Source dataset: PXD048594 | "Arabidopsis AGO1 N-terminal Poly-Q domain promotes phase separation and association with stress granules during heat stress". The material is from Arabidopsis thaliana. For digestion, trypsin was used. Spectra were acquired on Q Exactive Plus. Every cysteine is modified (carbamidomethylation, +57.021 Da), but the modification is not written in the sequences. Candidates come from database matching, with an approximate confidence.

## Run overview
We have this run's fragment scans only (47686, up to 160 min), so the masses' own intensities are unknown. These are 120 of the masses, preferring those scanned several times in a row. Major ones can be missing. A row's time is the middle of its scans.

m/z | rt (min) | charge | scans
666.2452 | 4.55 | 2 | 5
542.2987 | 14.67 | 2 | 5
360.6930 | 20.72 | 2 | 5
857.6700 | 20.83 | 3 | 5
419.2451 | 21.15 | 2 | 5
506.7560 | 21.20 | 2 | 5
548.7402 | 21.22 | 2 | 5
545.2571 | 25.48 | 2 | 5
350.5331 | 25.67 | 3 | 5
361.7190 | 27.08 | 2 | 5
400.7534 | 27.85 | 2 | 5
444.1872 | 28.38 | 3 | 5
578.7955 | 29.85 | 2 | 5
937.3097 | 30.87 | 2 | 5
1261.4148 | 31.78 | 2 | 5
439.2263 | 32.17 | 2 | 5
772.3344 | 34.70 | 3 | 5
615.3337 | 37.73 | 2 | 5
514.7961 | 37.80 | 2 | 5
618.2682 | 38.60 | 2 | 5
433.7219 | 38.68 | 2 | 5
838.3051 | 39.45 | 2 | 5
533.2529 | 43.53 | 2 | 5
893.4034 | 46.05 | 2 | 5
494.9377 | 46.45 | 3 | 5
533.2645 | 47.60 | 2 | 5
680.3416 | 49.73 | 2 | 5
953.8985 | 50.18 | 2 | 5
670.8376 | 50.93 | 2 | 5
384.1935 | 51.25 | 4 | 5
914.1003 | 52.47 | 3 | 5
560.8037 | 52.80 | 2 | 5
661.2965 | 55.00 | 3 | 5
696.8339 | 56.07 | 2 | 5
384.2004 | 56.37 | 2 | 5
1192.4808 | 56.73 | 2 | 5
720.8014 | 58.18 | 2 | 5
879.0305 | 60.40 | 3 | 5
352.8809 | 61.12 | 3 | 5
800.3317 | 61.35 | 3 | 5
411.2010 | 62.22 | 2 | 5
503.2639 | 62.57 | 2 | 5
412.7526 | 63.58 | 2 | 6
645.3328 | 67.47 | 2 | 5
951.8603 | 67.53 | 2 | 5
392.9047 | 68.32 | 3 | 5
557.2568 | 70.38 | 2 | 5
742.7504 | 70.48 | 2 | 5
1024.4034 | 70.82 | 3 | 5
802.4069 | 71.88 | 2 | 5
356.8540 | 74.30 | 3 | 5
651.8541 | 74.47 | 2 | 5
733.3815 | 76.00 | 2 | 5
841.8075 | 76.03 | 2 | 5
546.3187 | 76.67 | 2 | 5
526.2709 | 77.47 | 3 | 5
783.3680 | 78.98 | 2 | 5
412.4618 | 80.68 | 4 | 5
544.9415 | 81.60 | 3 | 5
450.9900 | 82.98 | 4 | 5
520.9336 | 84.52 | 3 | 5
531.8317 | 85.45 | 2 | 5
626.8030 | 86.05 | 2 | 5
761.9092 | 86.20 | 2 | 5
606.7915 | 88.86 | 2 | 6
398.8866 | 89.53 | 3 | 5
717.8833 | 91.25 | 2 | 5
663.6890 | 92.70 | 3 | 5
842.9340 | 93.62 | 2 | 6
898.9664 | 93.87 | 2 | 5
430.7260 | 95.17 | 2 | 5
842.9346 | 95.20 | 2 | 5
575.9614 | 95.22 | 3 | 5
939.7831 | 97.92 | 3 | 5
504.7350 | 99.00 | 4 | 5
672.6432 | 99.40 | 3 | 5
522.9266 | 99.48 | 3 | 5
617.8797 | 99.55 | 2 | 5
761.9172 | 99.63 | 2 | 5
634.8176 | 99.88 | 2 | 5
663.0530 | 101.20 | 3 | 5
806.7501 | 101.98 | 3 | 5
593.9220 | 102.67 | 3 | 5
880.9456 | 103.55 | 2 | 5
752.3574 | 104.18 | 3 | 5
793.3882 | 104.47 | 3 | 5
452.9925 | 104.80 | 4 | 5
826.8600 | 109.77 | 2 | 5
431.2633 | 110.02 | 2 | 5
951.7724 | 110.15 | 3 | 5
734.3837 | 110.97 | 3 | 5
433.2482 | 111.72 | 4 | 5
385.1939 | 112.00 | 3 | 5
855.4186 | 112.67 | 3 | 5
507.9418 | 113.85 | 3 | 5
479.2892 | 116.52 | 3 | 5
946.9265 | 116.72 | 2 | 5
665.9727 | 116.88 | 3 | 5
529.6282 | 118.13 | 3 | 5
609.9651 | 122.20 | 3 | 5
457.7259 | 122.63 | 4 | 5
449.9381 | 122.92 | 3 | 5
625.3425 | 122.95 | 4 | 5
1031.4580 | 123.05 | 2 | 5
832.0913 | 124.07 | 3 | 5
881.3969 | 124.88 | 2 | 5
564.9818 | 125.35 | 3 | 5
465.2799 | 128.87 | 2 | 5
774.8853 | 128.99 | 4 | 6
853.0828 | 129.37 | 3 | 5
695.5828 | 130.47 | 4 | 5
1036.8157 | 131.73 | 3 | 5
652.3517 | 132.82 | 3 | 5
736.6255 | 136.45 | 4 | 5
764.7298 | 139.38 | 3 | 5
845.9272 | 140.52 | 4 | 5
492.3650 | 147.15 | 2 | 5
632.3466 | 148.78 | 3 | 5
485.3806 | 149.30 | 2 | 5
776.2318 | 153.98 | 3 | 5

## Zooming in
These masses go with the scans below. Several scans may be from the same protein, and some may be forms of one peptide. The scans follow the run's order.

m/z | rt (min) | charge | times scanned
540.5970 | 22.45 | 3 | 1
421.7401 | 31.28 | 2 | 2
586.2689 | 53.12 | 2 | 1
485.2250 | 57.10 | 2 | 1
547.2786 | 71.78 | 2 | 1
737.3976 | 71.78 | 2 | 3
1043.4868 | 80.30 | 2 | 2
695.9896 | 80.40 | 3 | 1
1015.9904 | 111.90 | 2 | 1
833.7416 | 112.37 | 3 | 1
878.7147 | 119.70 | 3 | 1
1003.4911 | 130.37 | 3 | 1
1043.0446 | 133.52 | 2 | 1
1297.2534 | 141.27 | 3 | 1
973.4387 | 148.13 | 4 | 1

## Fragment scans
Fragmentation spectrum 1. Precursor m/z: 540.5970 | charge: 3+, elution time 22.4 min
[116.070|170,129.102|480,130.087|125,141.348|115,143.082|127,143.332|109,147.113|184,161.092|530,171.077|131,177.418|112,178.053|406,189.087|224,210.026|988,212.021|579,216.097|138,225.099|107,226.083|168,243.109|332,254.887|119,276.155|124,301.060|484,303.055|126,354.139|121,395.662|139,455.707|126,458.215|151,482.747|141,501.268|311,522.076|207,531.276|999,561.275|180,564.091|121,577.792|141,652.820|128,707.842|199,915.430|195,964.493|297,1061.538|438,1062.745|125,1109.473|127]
Assignment: TSQNQPPQHTPQEK
Confidence in the match: 90%
Other candidates: none
From: Expressed protein (At2g33845, Q8RYC3)
Peak identities: 129.102 [y1-H2O], 130.087 [y1-NH3], 147.113 [y1], 161.092 [a2], 171.077 [b2-H2O], 189.087 [b2], 276.155 [y2], 482.747 [y8(2+)], 501.268 [y4], 531.276 [y9(2+)], 561.275 [internal-PPQHT], 707.842 [y12-NH3(2+)], 964.493 [y8], 1061.538 [y9]

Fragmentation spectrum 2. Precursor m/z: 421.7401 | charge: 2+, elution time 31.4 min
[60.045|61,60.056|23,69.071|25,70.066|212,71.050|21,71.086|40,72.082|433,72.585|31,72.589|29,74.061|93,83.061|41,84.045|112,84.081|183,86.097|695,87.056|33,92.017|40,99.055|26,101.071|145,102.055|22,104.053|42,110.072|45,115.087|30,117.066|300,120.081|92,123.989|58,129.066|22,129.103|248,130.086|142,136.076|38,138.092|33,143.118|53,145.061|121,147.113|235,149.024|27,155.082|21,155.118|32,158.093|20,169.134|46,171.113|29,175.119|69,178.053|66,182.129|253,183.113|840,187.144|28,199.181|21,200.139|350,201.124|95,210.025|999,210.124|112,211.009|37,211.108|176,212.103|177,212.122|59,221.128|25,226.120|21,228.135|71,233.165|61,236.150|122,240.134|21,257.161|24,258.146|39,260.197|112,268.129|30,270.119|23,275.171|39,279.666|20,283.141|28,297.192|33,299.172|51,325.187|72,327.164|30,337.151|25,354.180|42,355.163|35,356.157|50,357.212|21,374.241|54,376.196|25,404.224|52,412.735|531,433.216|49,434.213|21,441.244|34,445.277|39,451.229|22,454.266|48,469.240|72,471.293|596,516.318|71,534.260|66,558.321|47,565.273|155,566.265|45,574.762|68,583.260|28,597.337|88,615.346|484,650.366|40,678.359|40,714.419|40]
Assignment: QVGSPNIK
Confidence in the match: 99%
Other candidates: none
From: Rhodanese-like domain-containing protein 4, chloroplastic (STR4, Q9M158)
Peak identities: 60.045 [imm. S], 70.066 [imm. P], 72.082 [imm. V], 84.045 [imm. Q-NH3], 84.081 [imm. K-NH3], 86.097 [imm. L/I], 87.056 [imm. N], 101.071 [a1], 117.066 [internal-GS-CO], 129.103 [y1-H2O], 130.086 [y1-NH3], 145.061 [internal-GS], 147.113 [y1], 200.139 [a2], 210.124 [b2-H2O], 211.108 [b2-NH3], 212.103 [internal-PN], 228.135 [b2], 236.150 [y4(2+)], 257.161 [a3], 260.197 [y2], 268.129 [b3-NH3], 279.666 [y5(2+)], 299.172 [y6-H2O(2+)], 325.187 [internal-PNI], 354.180 [b4-H2O], 355.163 [b4-NH3], 356.157 [internal-GSPN], 357.212 [y3-NH3], 374.241 [y3], 412.735 [precursor-H2O(2+)], 441.244 [a5], 451.229 [b5-H2O], 454.266 [y4-NH3], 469.240 [b5], 471.293 [y4], 558.321 [y5], 565.273 [b6-H2O], 597.337 [y6-H2O], 615.346 [y6], 678.359 [b7-H2O], 714.419 [y7]

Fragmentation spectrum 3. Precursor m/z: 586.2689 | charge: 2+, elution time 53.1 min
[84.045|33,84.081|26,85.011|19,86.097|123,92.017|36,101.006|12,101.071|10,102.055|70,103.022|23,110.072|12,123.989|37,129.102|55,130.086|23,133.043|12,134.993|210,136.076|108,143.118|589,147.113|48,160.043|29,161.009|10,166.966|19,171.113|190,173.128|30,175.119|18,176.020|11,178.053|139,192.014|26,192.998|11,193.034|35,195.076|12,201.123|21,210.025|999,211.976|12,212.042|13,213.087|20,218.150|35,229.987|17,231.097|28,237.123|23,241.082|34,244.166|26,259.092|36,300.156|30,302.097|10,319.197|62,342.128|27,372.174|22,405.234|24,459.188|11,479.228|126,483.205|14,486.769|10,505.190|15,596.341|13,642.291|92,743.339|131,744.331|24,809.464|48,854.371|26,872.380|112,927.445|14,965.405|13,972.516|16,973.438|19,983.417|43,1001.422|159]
Assignment: GIEETYCTAK
Confidence in the match: 99%
Other candidates: none
From: 12S seed storage protein CRD (CRD, Q9ZWA9)
Peak identities: 84.045 [imm. E-H2O], 84.081 [imm. K-NH3], 86.097 [imm. L/I], 102.055 [imm. E], 129.102 [y1-H2O], 130.086 [y1-NH3], 133.043 [imm. C(cam)], 136.076 [imm. Y], 143.118 [a2], 147.113 [y1], 171.113 [b2], 201.123 [y2-NH3], 213.087 [internal-ET-H2O], 218.150 [y2], 231.097 [internal-ET], 241.082 [internal-EE-H2O], 259.092 [internal-EE], 300.156 [b3], 319.197 [y3], 372.174 [y6(2+)], 479.228 [y4], 642.291 [y5], 743.339 [y6], 854.371 [y7-H2O], 872.380 [y7], 983.417 [y8-H2O], 1001.422 [y8]

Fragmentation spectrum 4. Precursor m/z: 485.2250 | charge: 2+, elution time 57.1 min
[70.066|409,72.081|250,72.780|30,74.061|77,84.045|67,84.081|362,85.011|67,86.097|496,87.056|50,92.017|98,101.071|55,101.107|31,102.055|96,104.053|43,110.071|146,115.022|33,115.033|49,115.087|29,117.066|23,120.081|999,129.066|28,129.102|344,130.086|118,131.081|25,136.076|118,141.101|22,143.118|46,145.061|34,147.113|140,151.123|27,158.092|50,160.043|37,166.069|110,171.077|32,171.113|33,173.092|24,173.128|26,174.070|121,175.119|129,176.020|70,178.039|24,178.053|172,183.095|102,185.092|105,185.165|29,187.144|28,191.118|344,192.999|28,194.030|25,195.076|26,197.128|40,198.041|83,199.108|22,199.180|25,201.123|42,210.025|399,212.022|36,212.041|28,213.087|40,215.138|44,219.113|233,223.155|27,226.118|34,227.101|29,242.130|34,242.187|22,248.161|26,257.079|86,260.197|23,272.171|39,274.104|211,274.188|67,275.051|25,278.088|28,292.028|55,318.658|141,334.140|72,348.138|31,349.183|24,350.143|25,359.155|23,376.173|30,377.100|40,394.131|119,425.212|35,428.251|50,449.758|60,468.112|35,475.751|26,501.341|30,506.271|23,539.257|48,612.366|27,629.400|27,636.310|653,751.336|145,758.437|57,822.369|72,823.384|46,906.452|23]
Assignment: FADPNSYR
Confidence in the match: 99%
Other candidates: none
From: DEAD-box ATP-dependent RNA helicase 30 (RH30, Q8W4R3)
Peak identities: 70.066 [imm. P], 87.056 [imm. N], 120.081 [imm. F], 136.076 [imm. Y], 158.092 [y1-NH3], 175.119 [y1], 191.118 [a2], 219.113 [b2], 318.658 [y5(2+)], 334.140 [b3], 376.173 [y6(2+)], 425.212 [y3], 539.257 [y4], 636.310 [y5], 751.336 [y6], 822.369 [y7]

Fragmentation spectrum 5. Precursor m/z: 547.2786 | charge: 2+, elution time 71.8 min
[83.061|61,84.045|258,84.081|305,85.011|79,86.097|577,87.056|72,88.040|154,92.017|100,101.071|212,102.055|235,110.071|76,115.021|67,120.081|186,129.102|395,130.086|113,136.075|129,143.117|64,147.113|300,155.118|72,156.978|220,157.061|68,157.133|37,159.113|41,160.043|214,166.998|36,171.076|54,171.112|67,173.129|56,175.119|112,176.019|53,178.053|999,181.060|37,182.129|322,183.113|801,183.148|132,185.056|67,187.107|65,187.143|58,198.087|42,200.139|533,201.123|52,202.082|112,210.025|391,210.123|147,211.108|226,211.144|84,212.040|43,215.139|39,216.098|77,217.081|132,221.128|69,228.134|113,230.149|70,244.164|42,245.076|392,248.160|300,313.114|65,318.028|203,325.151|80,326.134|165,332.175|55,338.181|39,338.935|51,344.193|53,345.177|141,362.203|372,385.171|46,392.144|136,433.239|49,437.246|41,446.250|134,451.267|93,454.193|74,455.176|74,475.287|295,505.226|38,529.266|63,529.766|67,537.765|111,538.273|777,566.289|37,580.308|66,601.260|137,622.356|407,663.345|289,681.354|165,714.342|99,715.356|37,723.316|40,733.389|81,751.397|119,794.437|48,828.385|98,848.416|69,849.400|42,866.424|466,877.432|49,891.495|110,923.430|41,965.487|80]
Assignment: QVDEFLNTK
Confidence in the match: 99%
Other candidates: none
From: Rhodanese-like domain-containing protein 4, chloroplastic (STR4, Q9M158)
Peak identities: 84.045 [imm. E-H2O], 84.081 [imm. K-NH3], 86.097 [imm. L/I], 87.056 [imm. N], 88.040 [imm. D], 101.071 [a1], 102.055 [imm. E], 120.081 [imm. F], 129.102 [y1-H2O], 130.086 [y1-NH3], 147.113 [y1], 198.087 [internal-NT-H2O], 200.139 [a2], 210.123 [b2-H2O], 211.108 [b2-NH3], 216.098 [internal-NT], 217.081 [internal-DE-CO], 228.134 [b2], 230.149 [y2-H2O], 245.076 [internal-DE], 248.160 [y2], 325.151 [b3-H2O], 326.134 [b3-NH3], 344.193 [y3-H2O], 345.177 [y3-NH3], 362.203 [y3], 392.144 [internal-DEF], 454.193 [b4-H2O], 455.176 [b4-NH3], 475.287 [y4], 505.226 [internal-DEFL], 538.273 [precursor-H2O(2+)], 601.260 [b5-H2O], 622.356 [y5], 714.342 [b6-H2O], 733.389 [y6-H2O], 751.397 [y6], 828.385 [b7-H2O], 848.416 [y7-H2O], 849.400 [y7-NH3], 866.424 [y7], 965.487 [y8]

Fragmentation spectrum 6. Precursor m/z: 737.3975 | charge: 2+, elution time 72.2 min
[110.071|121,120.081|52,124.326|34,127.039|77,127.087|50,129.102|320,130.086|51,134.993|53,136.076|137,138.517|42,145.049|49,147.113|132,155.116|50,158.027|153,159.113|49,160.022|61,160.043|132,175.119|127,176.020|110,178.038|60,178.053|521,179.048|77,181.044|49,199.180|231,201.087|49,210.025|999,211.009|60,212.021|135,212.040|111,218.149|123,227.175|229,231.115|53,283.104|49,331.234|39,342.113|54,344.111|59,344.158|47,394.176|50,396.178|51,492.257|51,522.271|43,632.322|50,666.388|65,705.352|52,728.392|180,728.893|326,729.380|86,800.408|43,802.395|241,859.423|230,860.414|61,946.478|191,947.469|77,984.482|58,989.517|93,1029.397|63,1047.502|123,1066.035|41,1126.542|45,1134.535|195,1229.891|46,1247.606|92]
Assignment: LILSTSGPPSSSTAR
Confidence in the match: 99%
Other candidates: none
From: Histidine--tRNA ligase, cytoplasmic (At3g02760, F4IYF8)
Peak identities: 175.119 [y1], 199.180 [a2], 227.175 [b2], 705.352 [y7], 728.392 [precursor-H2O(2+)], 728.893 [precursor-NH3(2+)], 802.395 [y8], 859.423 [y9], 1047.502 [y11], 1134.535 [y12], 1247.606 [y13]

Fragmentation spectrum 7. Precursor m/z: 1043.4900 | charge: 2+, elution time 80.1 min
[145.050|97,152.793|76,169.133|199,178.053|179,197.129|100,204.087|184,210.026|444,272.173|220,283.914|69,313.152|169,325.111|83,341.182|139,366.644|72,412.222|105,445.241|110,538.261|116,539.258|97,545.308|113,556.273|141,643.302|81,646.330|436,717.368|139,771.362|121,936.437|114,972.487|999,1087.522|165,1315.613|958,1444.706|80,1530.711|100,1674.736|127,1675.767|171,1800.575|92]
Assignment: SGAPVGSSQPMDPSAAPYNPR
Confidence in the match: 99%
Other candidates: none
From: DEAD-box ATP-dependent RNA helicase 30 (RH30, Q8W4R3)
Peak identities: 169.133 [internal-PV-CO], 197.129 [internal-PV], 272.173 [y2], 313.152 [b4], 341.182 [internal-PVGS], 412.222 [b5], 538.261 [b7-H2O], 556.273 [b7], 643.302 [b8], 646.330 [y5], 717.368 [y6], 771.362 [b9], 972.487 [y9], 1087.522 [y10], 1315.613 [y12], 1530.711 [y14], 1674.736 [y16]

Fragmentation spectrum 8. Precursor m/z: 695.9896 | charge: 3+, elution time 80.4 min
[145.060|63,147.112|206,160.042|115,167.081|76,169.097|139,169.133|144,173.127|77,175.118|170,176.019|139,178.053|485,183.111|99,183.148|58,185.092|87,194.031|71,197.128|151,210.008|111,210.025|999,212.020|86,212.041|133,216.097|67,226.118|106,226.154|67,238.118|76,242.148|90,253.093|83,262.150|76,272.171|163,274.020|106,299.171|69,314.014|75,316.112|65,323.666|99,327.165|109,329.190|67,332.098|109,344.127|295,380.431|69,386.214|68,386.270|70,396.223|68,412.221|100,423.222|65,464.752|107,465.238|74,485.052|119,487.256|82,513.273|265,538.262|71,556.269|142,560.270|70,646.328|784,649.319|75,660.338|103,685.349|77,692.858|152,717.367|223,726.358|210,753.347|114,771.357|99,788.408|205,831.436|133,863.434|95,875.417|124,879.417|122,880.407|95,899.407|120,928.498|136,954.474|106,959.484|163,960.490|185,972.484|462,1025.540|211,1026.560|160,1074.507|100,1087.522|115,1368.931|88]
Same neutral mass as scan 7, in a different charge state and at about the same time. The peaks in common include that scan's b5, b7, b9, y2, y5, y6, y9 and y10.
Assignment: SGAPVGSSQPMDPSAAPYNPR
Confidence in the match: 90%
Other candidates: none
From: DEAD-box ATP-dependent RNA helicase 30 (RH30, Q8W4R3)
Peak identities: 145.060 [b2], 175.118 [y1], 216.097 [b3], 226.118 [internal-GAP], 272.171 [y2], 323.666 [y5(2+)], 327.165 [internal-PSAA], 344.127 [internal-PMD], 386.214 [y3], 412.221 [b5], 538.262 [b7-H2O], 556.269 [b7], 646.328 [y5], 717.367 [y6], 753.347 [b9-H2O], 771.357 [b9], 788.408 [y7], 954.474 [y9-H2O], 972.484 [y9], 1087.522 [y10]

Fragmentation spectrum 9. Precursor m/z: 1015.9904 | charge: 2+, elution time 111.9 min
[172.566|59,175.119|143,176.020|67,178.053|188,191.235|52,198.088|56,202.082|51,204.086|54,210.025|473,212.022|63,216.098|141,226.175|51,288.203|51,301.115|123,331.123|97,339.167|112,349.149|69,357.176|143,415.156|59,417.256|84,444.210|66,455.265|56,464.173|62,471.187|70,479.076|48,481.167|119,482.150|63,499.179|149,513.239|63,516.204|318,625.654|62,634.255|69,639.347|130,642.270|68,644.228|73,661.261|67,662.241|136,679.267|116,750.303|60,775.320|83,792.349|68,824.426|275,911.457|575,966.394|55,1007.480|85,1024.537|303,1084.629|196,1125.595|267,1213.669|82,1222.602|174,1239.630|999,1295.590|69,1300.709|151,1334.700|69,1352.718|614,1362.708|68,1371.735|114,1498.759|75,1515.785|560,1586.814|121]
Assignment: TNDNAYINTLSGQTSYLR
Confidence in the match: 99%
Other candidates: none
From: 12S seed storage protein CRD (CRD, Q9ZWA9)
Peak identities: 175.119 [y1], 198.088 [b2-H2O], 216.098 [b2], 288.203 [y2], 301.115 [internal-DNA], 331.123 [b3], 349.149 [internal-NAY], 415.156 [internal-NDNA], 499.179 [b5-NH3], 516.204 [b5], 639.347 [y5], 661.261 [b6-H2O], 662.241 [b6-NH3], 679.267 [b6], 775.320 [b7-NH3], 792.349 [b7], 824.426 [y7], 911.457 [y8], 1007.480 [precursor-NH3(2+)], 1024.537 [y9], 1125.595 [y10], 1222.602 [y11-NH3], 1239.630 [y11], 1334.700 [y12-H2O], 1352.718 [y12], 1498.759 [y13-NH3], 1515.785 [y13], 1586.814 [y14]

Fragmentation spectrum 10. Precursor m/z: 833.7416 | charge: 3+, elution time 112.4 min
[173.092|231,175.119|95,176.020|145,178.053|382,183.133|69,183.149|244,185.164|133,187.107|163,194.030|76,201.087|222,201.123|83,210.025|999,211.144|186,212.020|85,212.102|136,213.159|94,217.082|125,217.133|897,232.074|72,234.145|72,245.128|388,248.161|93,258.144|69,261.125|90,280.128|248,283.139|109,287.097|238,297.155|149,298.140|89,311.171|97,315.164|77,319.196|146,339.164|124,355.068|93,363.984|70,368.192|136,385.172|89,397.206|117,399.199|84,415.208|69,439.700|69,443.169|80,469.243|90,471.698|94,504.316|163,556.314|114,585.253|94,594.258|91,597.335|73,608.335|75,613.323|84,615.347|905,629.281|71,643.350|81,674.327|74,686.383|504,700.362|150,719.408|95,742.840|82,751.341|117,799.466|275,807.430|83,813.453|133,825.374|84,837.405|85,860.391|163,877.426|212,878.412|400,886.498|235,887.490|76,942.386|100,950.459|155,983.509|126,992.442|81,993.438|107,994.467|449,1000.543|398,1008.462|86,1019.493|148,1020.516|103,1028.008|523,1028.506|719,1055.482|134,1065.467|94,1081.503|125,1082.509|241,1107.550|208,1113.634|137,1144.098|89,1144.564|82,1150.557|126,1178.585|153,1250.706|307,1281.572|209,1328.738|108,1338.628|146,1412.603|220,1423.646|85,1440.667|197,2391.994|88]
Assignment: EAPFPNACHFSQINSLAPAQATK
Confidence in the match: 99%
Other candidates: none
From: 12S seed storage protein CRD (CRD, Q9ZWA9)
Peak identities: 173.092 [a2], 201.087 [b2], 248.161 [y2], 280.128 [b3-H2O], 283.139 [internal-PNA], 297.155 [internal-PAQ], 298.140 [b3], 315.164 [internal-INS], 319.196 [y3], 368.192 [internal-APAQ], 443.169 [internal-PNAC], 469.243 [internal-PAQAT], 597.335 [y6-H2O], 615.347 [y6], 686.383 [y7], 799.466 [y8], 886.498 [y9], 983.509 [y10-NH3], 1000.543 [y10], 1019.493 [y19-NH3(2+)], 1028.008 [y19(2+)], 1028.506 [y19(2+) iso1], 1082.509 [b20-NH3(2+)], 1113.634 [y11]

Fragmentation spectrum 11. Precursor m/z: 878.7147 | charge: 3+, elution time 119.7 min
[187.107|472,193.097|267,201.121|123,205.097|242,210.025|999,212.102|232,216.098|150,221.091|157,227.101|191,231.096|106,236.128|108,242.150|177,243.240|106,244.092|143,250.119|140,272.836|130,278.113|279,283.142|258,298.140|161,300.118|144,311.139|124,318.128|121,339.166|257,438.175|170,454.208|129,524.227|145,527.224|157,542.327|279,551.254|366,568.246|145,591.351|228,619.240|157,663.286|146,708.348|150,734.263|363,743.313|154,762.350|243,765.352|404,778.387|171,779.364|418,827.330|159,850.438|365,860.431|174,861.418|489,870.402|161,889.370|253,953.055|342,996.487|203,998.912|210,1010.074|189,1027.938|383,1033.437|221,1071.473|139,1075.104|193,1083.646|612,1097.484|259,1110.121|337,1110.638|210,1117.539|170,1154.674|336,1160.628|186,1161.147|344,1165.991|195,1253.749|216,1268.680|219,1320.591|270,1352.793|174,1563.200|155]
Assignment: not identified

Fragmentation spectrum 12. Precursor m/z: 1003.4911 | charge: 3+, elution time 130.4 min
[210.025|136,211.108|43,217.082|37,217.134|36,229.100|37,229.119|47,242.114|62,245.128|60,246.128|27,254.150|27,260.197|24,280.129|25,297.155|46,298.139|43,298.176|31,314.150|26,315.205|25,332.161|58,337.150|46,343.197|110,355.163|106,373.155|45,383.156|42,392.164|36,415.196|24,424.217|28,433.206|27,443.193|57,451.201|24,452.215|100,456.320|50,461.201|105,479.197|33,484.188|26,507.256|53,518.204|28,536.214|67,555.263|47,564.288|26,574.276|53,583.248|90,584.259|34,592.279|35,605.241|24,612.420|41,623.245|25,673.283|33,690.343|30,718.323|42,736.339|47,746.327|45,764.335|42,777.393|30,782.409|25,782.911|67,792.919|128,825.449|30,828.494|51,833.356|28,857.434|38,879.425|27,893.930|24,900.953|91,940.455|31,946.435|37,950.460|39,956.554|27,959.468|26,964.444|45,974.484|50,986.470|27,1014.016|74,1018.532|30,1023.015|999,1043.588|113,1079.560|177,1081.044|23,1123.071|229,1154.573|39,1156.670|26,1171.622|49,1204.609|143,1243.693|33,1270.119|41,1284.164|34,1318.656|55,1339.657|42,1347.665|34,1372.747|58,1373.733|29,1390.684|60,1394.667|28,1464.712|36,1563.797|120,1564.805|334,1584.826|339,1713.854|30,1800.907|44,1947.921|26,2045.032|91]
Assignment: EVSGPMYSLPFSEPDESISQSERPVLK
Confidence in the match: 99%
Other candidates: none
From: hypothetical protein (AT9943_LOCUS18608, A0A7G2FD53)
Peak identities: 211.108 [b2-H2O], 217.082 [internal-SE], 217.134 [internal-PF-CO], 229.100 [internal-PM], 229.119 [b2], 242.114 [internal-SGP], 245.128 [internal-PF], 260.197 [y2], 298.139 [b3-H2O], 298.176 [internal-SLP], 314.150 [internal-PFS-H2O], 332.161 [internal-PFS], 355.163 [b4-H2O], 373.155 [internal-SGPM], 392.164 [internal-PMY], 452.215 [b5-H2O], 456.320 [y4], 461.201 [internal-PFSE], 479.197 [internal-PMYS], 583.248 [b6-H2O], 592.279 [internal-PMYSL], 612.420 [y5], 673.283 [internal-PFSEPD], 736.339 [a7], 746.327 [b7-H2O], 764.335 [b7], 792.919 [y14(2+)], 828.494 [y7], 833.356 [b8-H2O], 857.434 [y15(2+)], 900.953 [y16(2+)], 946.435 [b9-H2O], 956.554 [y8], 964.444 [b9], 974.484 [y17(2+)], 1014.016 [y18-H2O(2+)], 1023.015 [y18(2+)], 1043.588 [y9], 1079.560 [y19(2+)], 1123.071 [y20(2+)], 1156.670 [y10], 1204.609 [y21(2+)], 1243.693 [y11], 1270.119 [y22(2+)], 1318.656 [y23(2+)], 1372.747 [y12], 1390.684 [y25(2+)], 1584.826 [y14], 1713.854 [y15], 1800.907 [y16], 2045.032 [y18]

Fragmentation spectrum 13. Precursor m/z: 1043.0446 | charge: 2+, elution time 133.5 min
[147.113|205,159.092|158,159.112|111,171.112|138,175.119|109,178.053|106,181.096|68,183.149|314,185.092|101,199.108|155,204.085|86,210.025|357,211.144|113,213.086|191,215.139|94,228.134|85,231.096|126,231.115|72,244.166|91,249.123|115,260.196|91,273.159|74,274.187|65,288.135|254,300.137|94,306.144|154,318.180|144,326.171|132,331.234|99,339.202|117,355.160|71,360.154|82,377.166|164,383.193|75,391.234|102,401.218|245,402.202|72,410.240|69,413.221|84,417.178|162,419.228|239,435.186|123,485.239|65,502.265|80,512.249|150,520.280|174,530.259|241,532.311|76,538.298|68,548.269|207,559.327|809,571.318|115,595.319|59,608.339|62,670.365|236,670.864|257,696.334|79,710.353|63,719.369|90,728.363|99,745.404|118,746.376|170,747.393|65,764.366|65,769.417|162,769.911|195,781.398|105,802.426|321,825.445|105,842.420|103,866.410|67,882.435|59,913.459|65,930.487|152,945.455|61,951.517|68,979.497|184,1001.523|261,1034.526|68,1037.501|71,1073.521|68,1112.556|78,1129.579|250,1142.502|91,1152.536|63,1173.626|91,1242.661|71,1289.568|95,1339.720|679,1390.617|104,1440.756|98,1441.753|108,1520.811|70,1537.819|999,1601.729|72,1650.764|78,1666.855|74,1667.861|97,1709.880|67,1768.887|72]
Assignment: LGFTEPTPIQAQGWPMALK
Confidence in the match: 99%
Other candidates: none
From: DEAD-box ATP-dependent RNA helicase 30 (RH30, Q8W4R3)
Peak identities: 147.113 [y1], 159.092 [imm. W], 171.112 [b2], 181.096 [internal-PT-H2O], 183.149 [internal-PI-CO], 199.108 [internal-PT], 211.144 [internal-PI], 213.086 [internal-TE-H2O], 231.096 [internal-TE], 249.123 [internal-FT], 260.196 [y2], 288.135 [internal-GFT-H2O], 300.137 [internal-PMA], 306.144 [internal-GFT], 318.180 [b3], 331.234 [y3], 339.202 [internal-PIQ], 391.234 [a4], 401.218 [b4-H2O], 410.240 [internal-PIQA], 413.221 [internal-PMAL], 419.228 [b4], 435.186 [internal-GFTE], 530.259 [b5-H2O], 538.298 [internal-PIQAQ], 548.269 [b5], 559.327 [y5], 595.319 [internal-PIQAQG], 608.339 [internal-PTPIQA], 670.365 [y12(2+)], 670.864 [y12(2+) iso1], 728.363 [b7-H2O], 745.404 [y6], 746.376 [b7], 769.417 [y14(2+)], 802.426 [y7], 913.459 [y8-NH3], 930.487 [y8], 1001.523 [y9], 1034.526 [precursor-NH3(2+)], 1112.556 [y10-NH3], 1129.579 [y10], 1242.661 [y11], 1339.720 [y12], 1440.756 [y13], 1441.753 [y13 iso1], 1520.811 [y14-NH3], 1537.819 [y14], 1666.855 [y15], 1667.861 [y15 iso1]

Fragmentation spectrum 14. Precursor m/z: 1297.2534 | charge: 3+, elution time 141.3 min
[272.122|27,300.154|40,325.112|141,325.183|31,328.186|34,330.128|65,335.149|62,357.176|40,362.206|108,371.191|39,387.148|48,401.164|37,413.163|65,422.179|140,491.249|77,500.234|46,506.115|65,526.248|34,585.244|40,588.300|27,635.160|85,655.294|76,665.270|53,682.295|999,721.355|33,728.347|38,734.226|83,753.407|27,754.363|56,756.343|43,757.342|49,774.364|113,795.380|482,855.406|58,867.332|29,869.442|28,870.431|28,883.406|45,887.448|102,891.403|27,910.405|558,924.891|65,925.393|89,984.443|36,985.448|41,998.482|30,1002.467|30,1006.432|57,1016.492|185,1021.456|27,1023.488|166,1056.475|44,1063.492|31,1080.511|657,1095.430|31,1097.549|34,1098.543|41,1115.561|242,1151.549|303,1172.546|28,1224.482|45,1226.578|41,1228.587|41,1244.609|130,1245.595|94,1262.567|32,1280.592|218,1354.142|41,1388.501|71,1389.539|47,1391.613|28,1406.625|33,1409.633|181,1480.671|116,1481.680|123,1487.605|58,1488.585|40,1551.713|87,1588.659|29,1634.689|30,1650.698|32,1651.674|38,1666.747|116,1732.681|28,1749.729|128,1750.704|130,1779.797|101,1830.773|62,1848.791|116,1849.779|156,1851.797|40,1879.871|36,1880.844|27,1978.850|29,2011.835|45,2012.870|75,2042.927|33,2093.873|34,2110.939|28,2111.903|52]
Assignment: FITPEGELEVECDDDVYVLDAAEEAGIDLPYSCR
Confidence in the match: 99%
Other candidates: none
From: Ferredoxin-2, chloroplastic (FD2, P16972)
Peak identities: 272.122 [internal-AAE], 300.154 [internal-GEL], 328.186 [internal-VLD], 330.128 [internal-DDV], 335.149 [y2], 357.176 [internal-AGID], 362.206 [b3], 371.191 [internal-LDAA], 387.148 [internal-DAAE], 401.164 [internal-AAEE], 413.163 [internal-PEGE], 422.179 [y3], 491.249 [internal-YVLD], 506.115 [internal-CDDD], 526.248 [internal-PEGEL], 585.244 [y4], 588.300 [b5], 655.294 [internal-PEGELE], 665.270 [y5-NH3], 682.295 [y5], 774.364 [b7], 795.380 [y6], 869.442 [b8-H2O], 887.448 [b8], 910.405 [y7], 998.482 [b9-H2O], 1016.492 [b9], 1023.488 [y8], 1063.492 [y9-NH3], 1080.511 [y9], 1097.549 [b10-H2O], 1115.561 [b10], 1151.549 [y10], 1226.578 [b11-H2O], 1244.609 [b11], 1262.567 [y11-H2O], 1280.592 [y11], 1391.613 [y12-H2O], 1409.633 [y12], 1480.671 [y13], 1481.680 [y13 iso1], 1551.713 [y14], 1634.689 [b14], 1666.747 [y15], 1749.729 [b15], 1779.797 [y16], 1830.773 [b16-H2O], 1848.791 [b16], 2011.835 [b17], 2110.939 [b18]

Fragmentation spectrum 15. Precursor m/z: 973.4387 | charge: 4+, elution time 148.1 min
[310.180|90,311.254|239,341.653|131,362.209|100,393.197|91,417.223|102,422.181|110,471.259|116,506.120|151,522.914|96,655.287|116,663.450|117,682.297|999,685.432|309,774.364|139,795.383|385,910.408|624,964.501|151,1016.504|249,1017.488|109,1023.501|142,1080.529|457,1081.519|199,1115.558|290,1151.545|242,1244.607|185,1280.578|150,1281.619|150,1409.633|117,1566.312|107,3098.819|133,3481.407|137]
Assignment: FITPEGELEVECDDDVYVLDAAEEAGIDLPYSCR isolated at M+1
Confidence in the match: 90%
Other candidates: none
From: Ferredoxin-2, chloroplastic (FD2, P16972)
Peak identities: 341.653 [y5(2+)], 362.209 [b3], 422.181 [y3], 506.120 [internal-CDDD], 682.297 [y5], 774.364 [b7], 795.383 [y6], 910.408 [y7], 1016.504 [b9], 1023.501 [y8], 1080.529 [y9], 1115.558 [b10], 1151.545 [y10], 1244.607 [b11], 1280.578 [y11], 1409.633 [y12]

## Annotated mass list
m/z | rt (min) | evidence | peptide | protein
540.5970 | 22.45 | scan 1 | TSQNQPPQHTPQEK | Expressed protein (Q8RYC3)
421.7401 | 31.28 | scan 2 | QVGSPNIK | STR4
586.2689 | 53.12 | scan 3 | GIEETYCTAK | CRD
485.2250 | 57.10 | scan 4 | FADPNSYR | RH30
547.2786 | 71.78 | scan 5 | QVDEFLNTK | STR4
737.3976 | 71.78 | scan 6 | LILSTSGPPSSSTAR | At3g02760
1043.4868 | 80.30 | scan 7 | SGAPVGSSQPMDPSAAPYNPR | RH30
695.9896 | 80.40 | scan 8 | SGAPVGSSQPMDPSAAPYNPR | RH30
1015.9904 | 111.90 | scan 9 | TNDNAYINTLSGQTSYLR | CRD
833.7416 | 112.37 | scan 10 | EAPFPNACHFSQINSLAPAQATK | CRD
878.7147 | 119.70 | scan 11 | unlabelled | -
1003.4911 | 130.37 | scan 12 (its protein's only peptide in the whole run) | EVSGPMYSLPFSEPDESISQSERPVLK | hypothetical protein (A0A7G2FD53) (rests on one peptide)
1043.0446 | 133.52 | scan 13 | LGFTEPTPIQAQGWPMALK | RH30
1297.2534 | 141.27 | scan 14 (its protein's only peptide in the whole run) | FITPEGELEVECDDDVYVLDAAEEAGIDLPYSCR | FD2 (rests on one peptide)
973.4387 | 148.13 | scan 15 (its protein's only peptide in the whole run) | FITPEGELEVECDDDVYVLDAAEEAGIDLPYSCR isolated at M+1 | FD2 (rests on one peptide)

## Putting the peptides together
- Scans 2 and 5: 2 peptides of Rhodanese-like domain-containing protein 4, chloroplastic (STR4, Q9M158). These scans cover residues 161-168 and 329-337 of its 466 residues.
- Scans 3, 9 and 10: 3 peptides of 12S seed storage protein CRD (CRD, Q9ZWA9). These scans cover residues 29-51, 271-280 and 396-413 of its 451 residues.
- Scans 4, 7, 8 and 13: 3 peptides of DEAD-box ATP-dependent RNA helicase 30 (RH30, Q8W4R3). These scans cover residues 8-15, 18-38 and 183-201 of its 591 residues.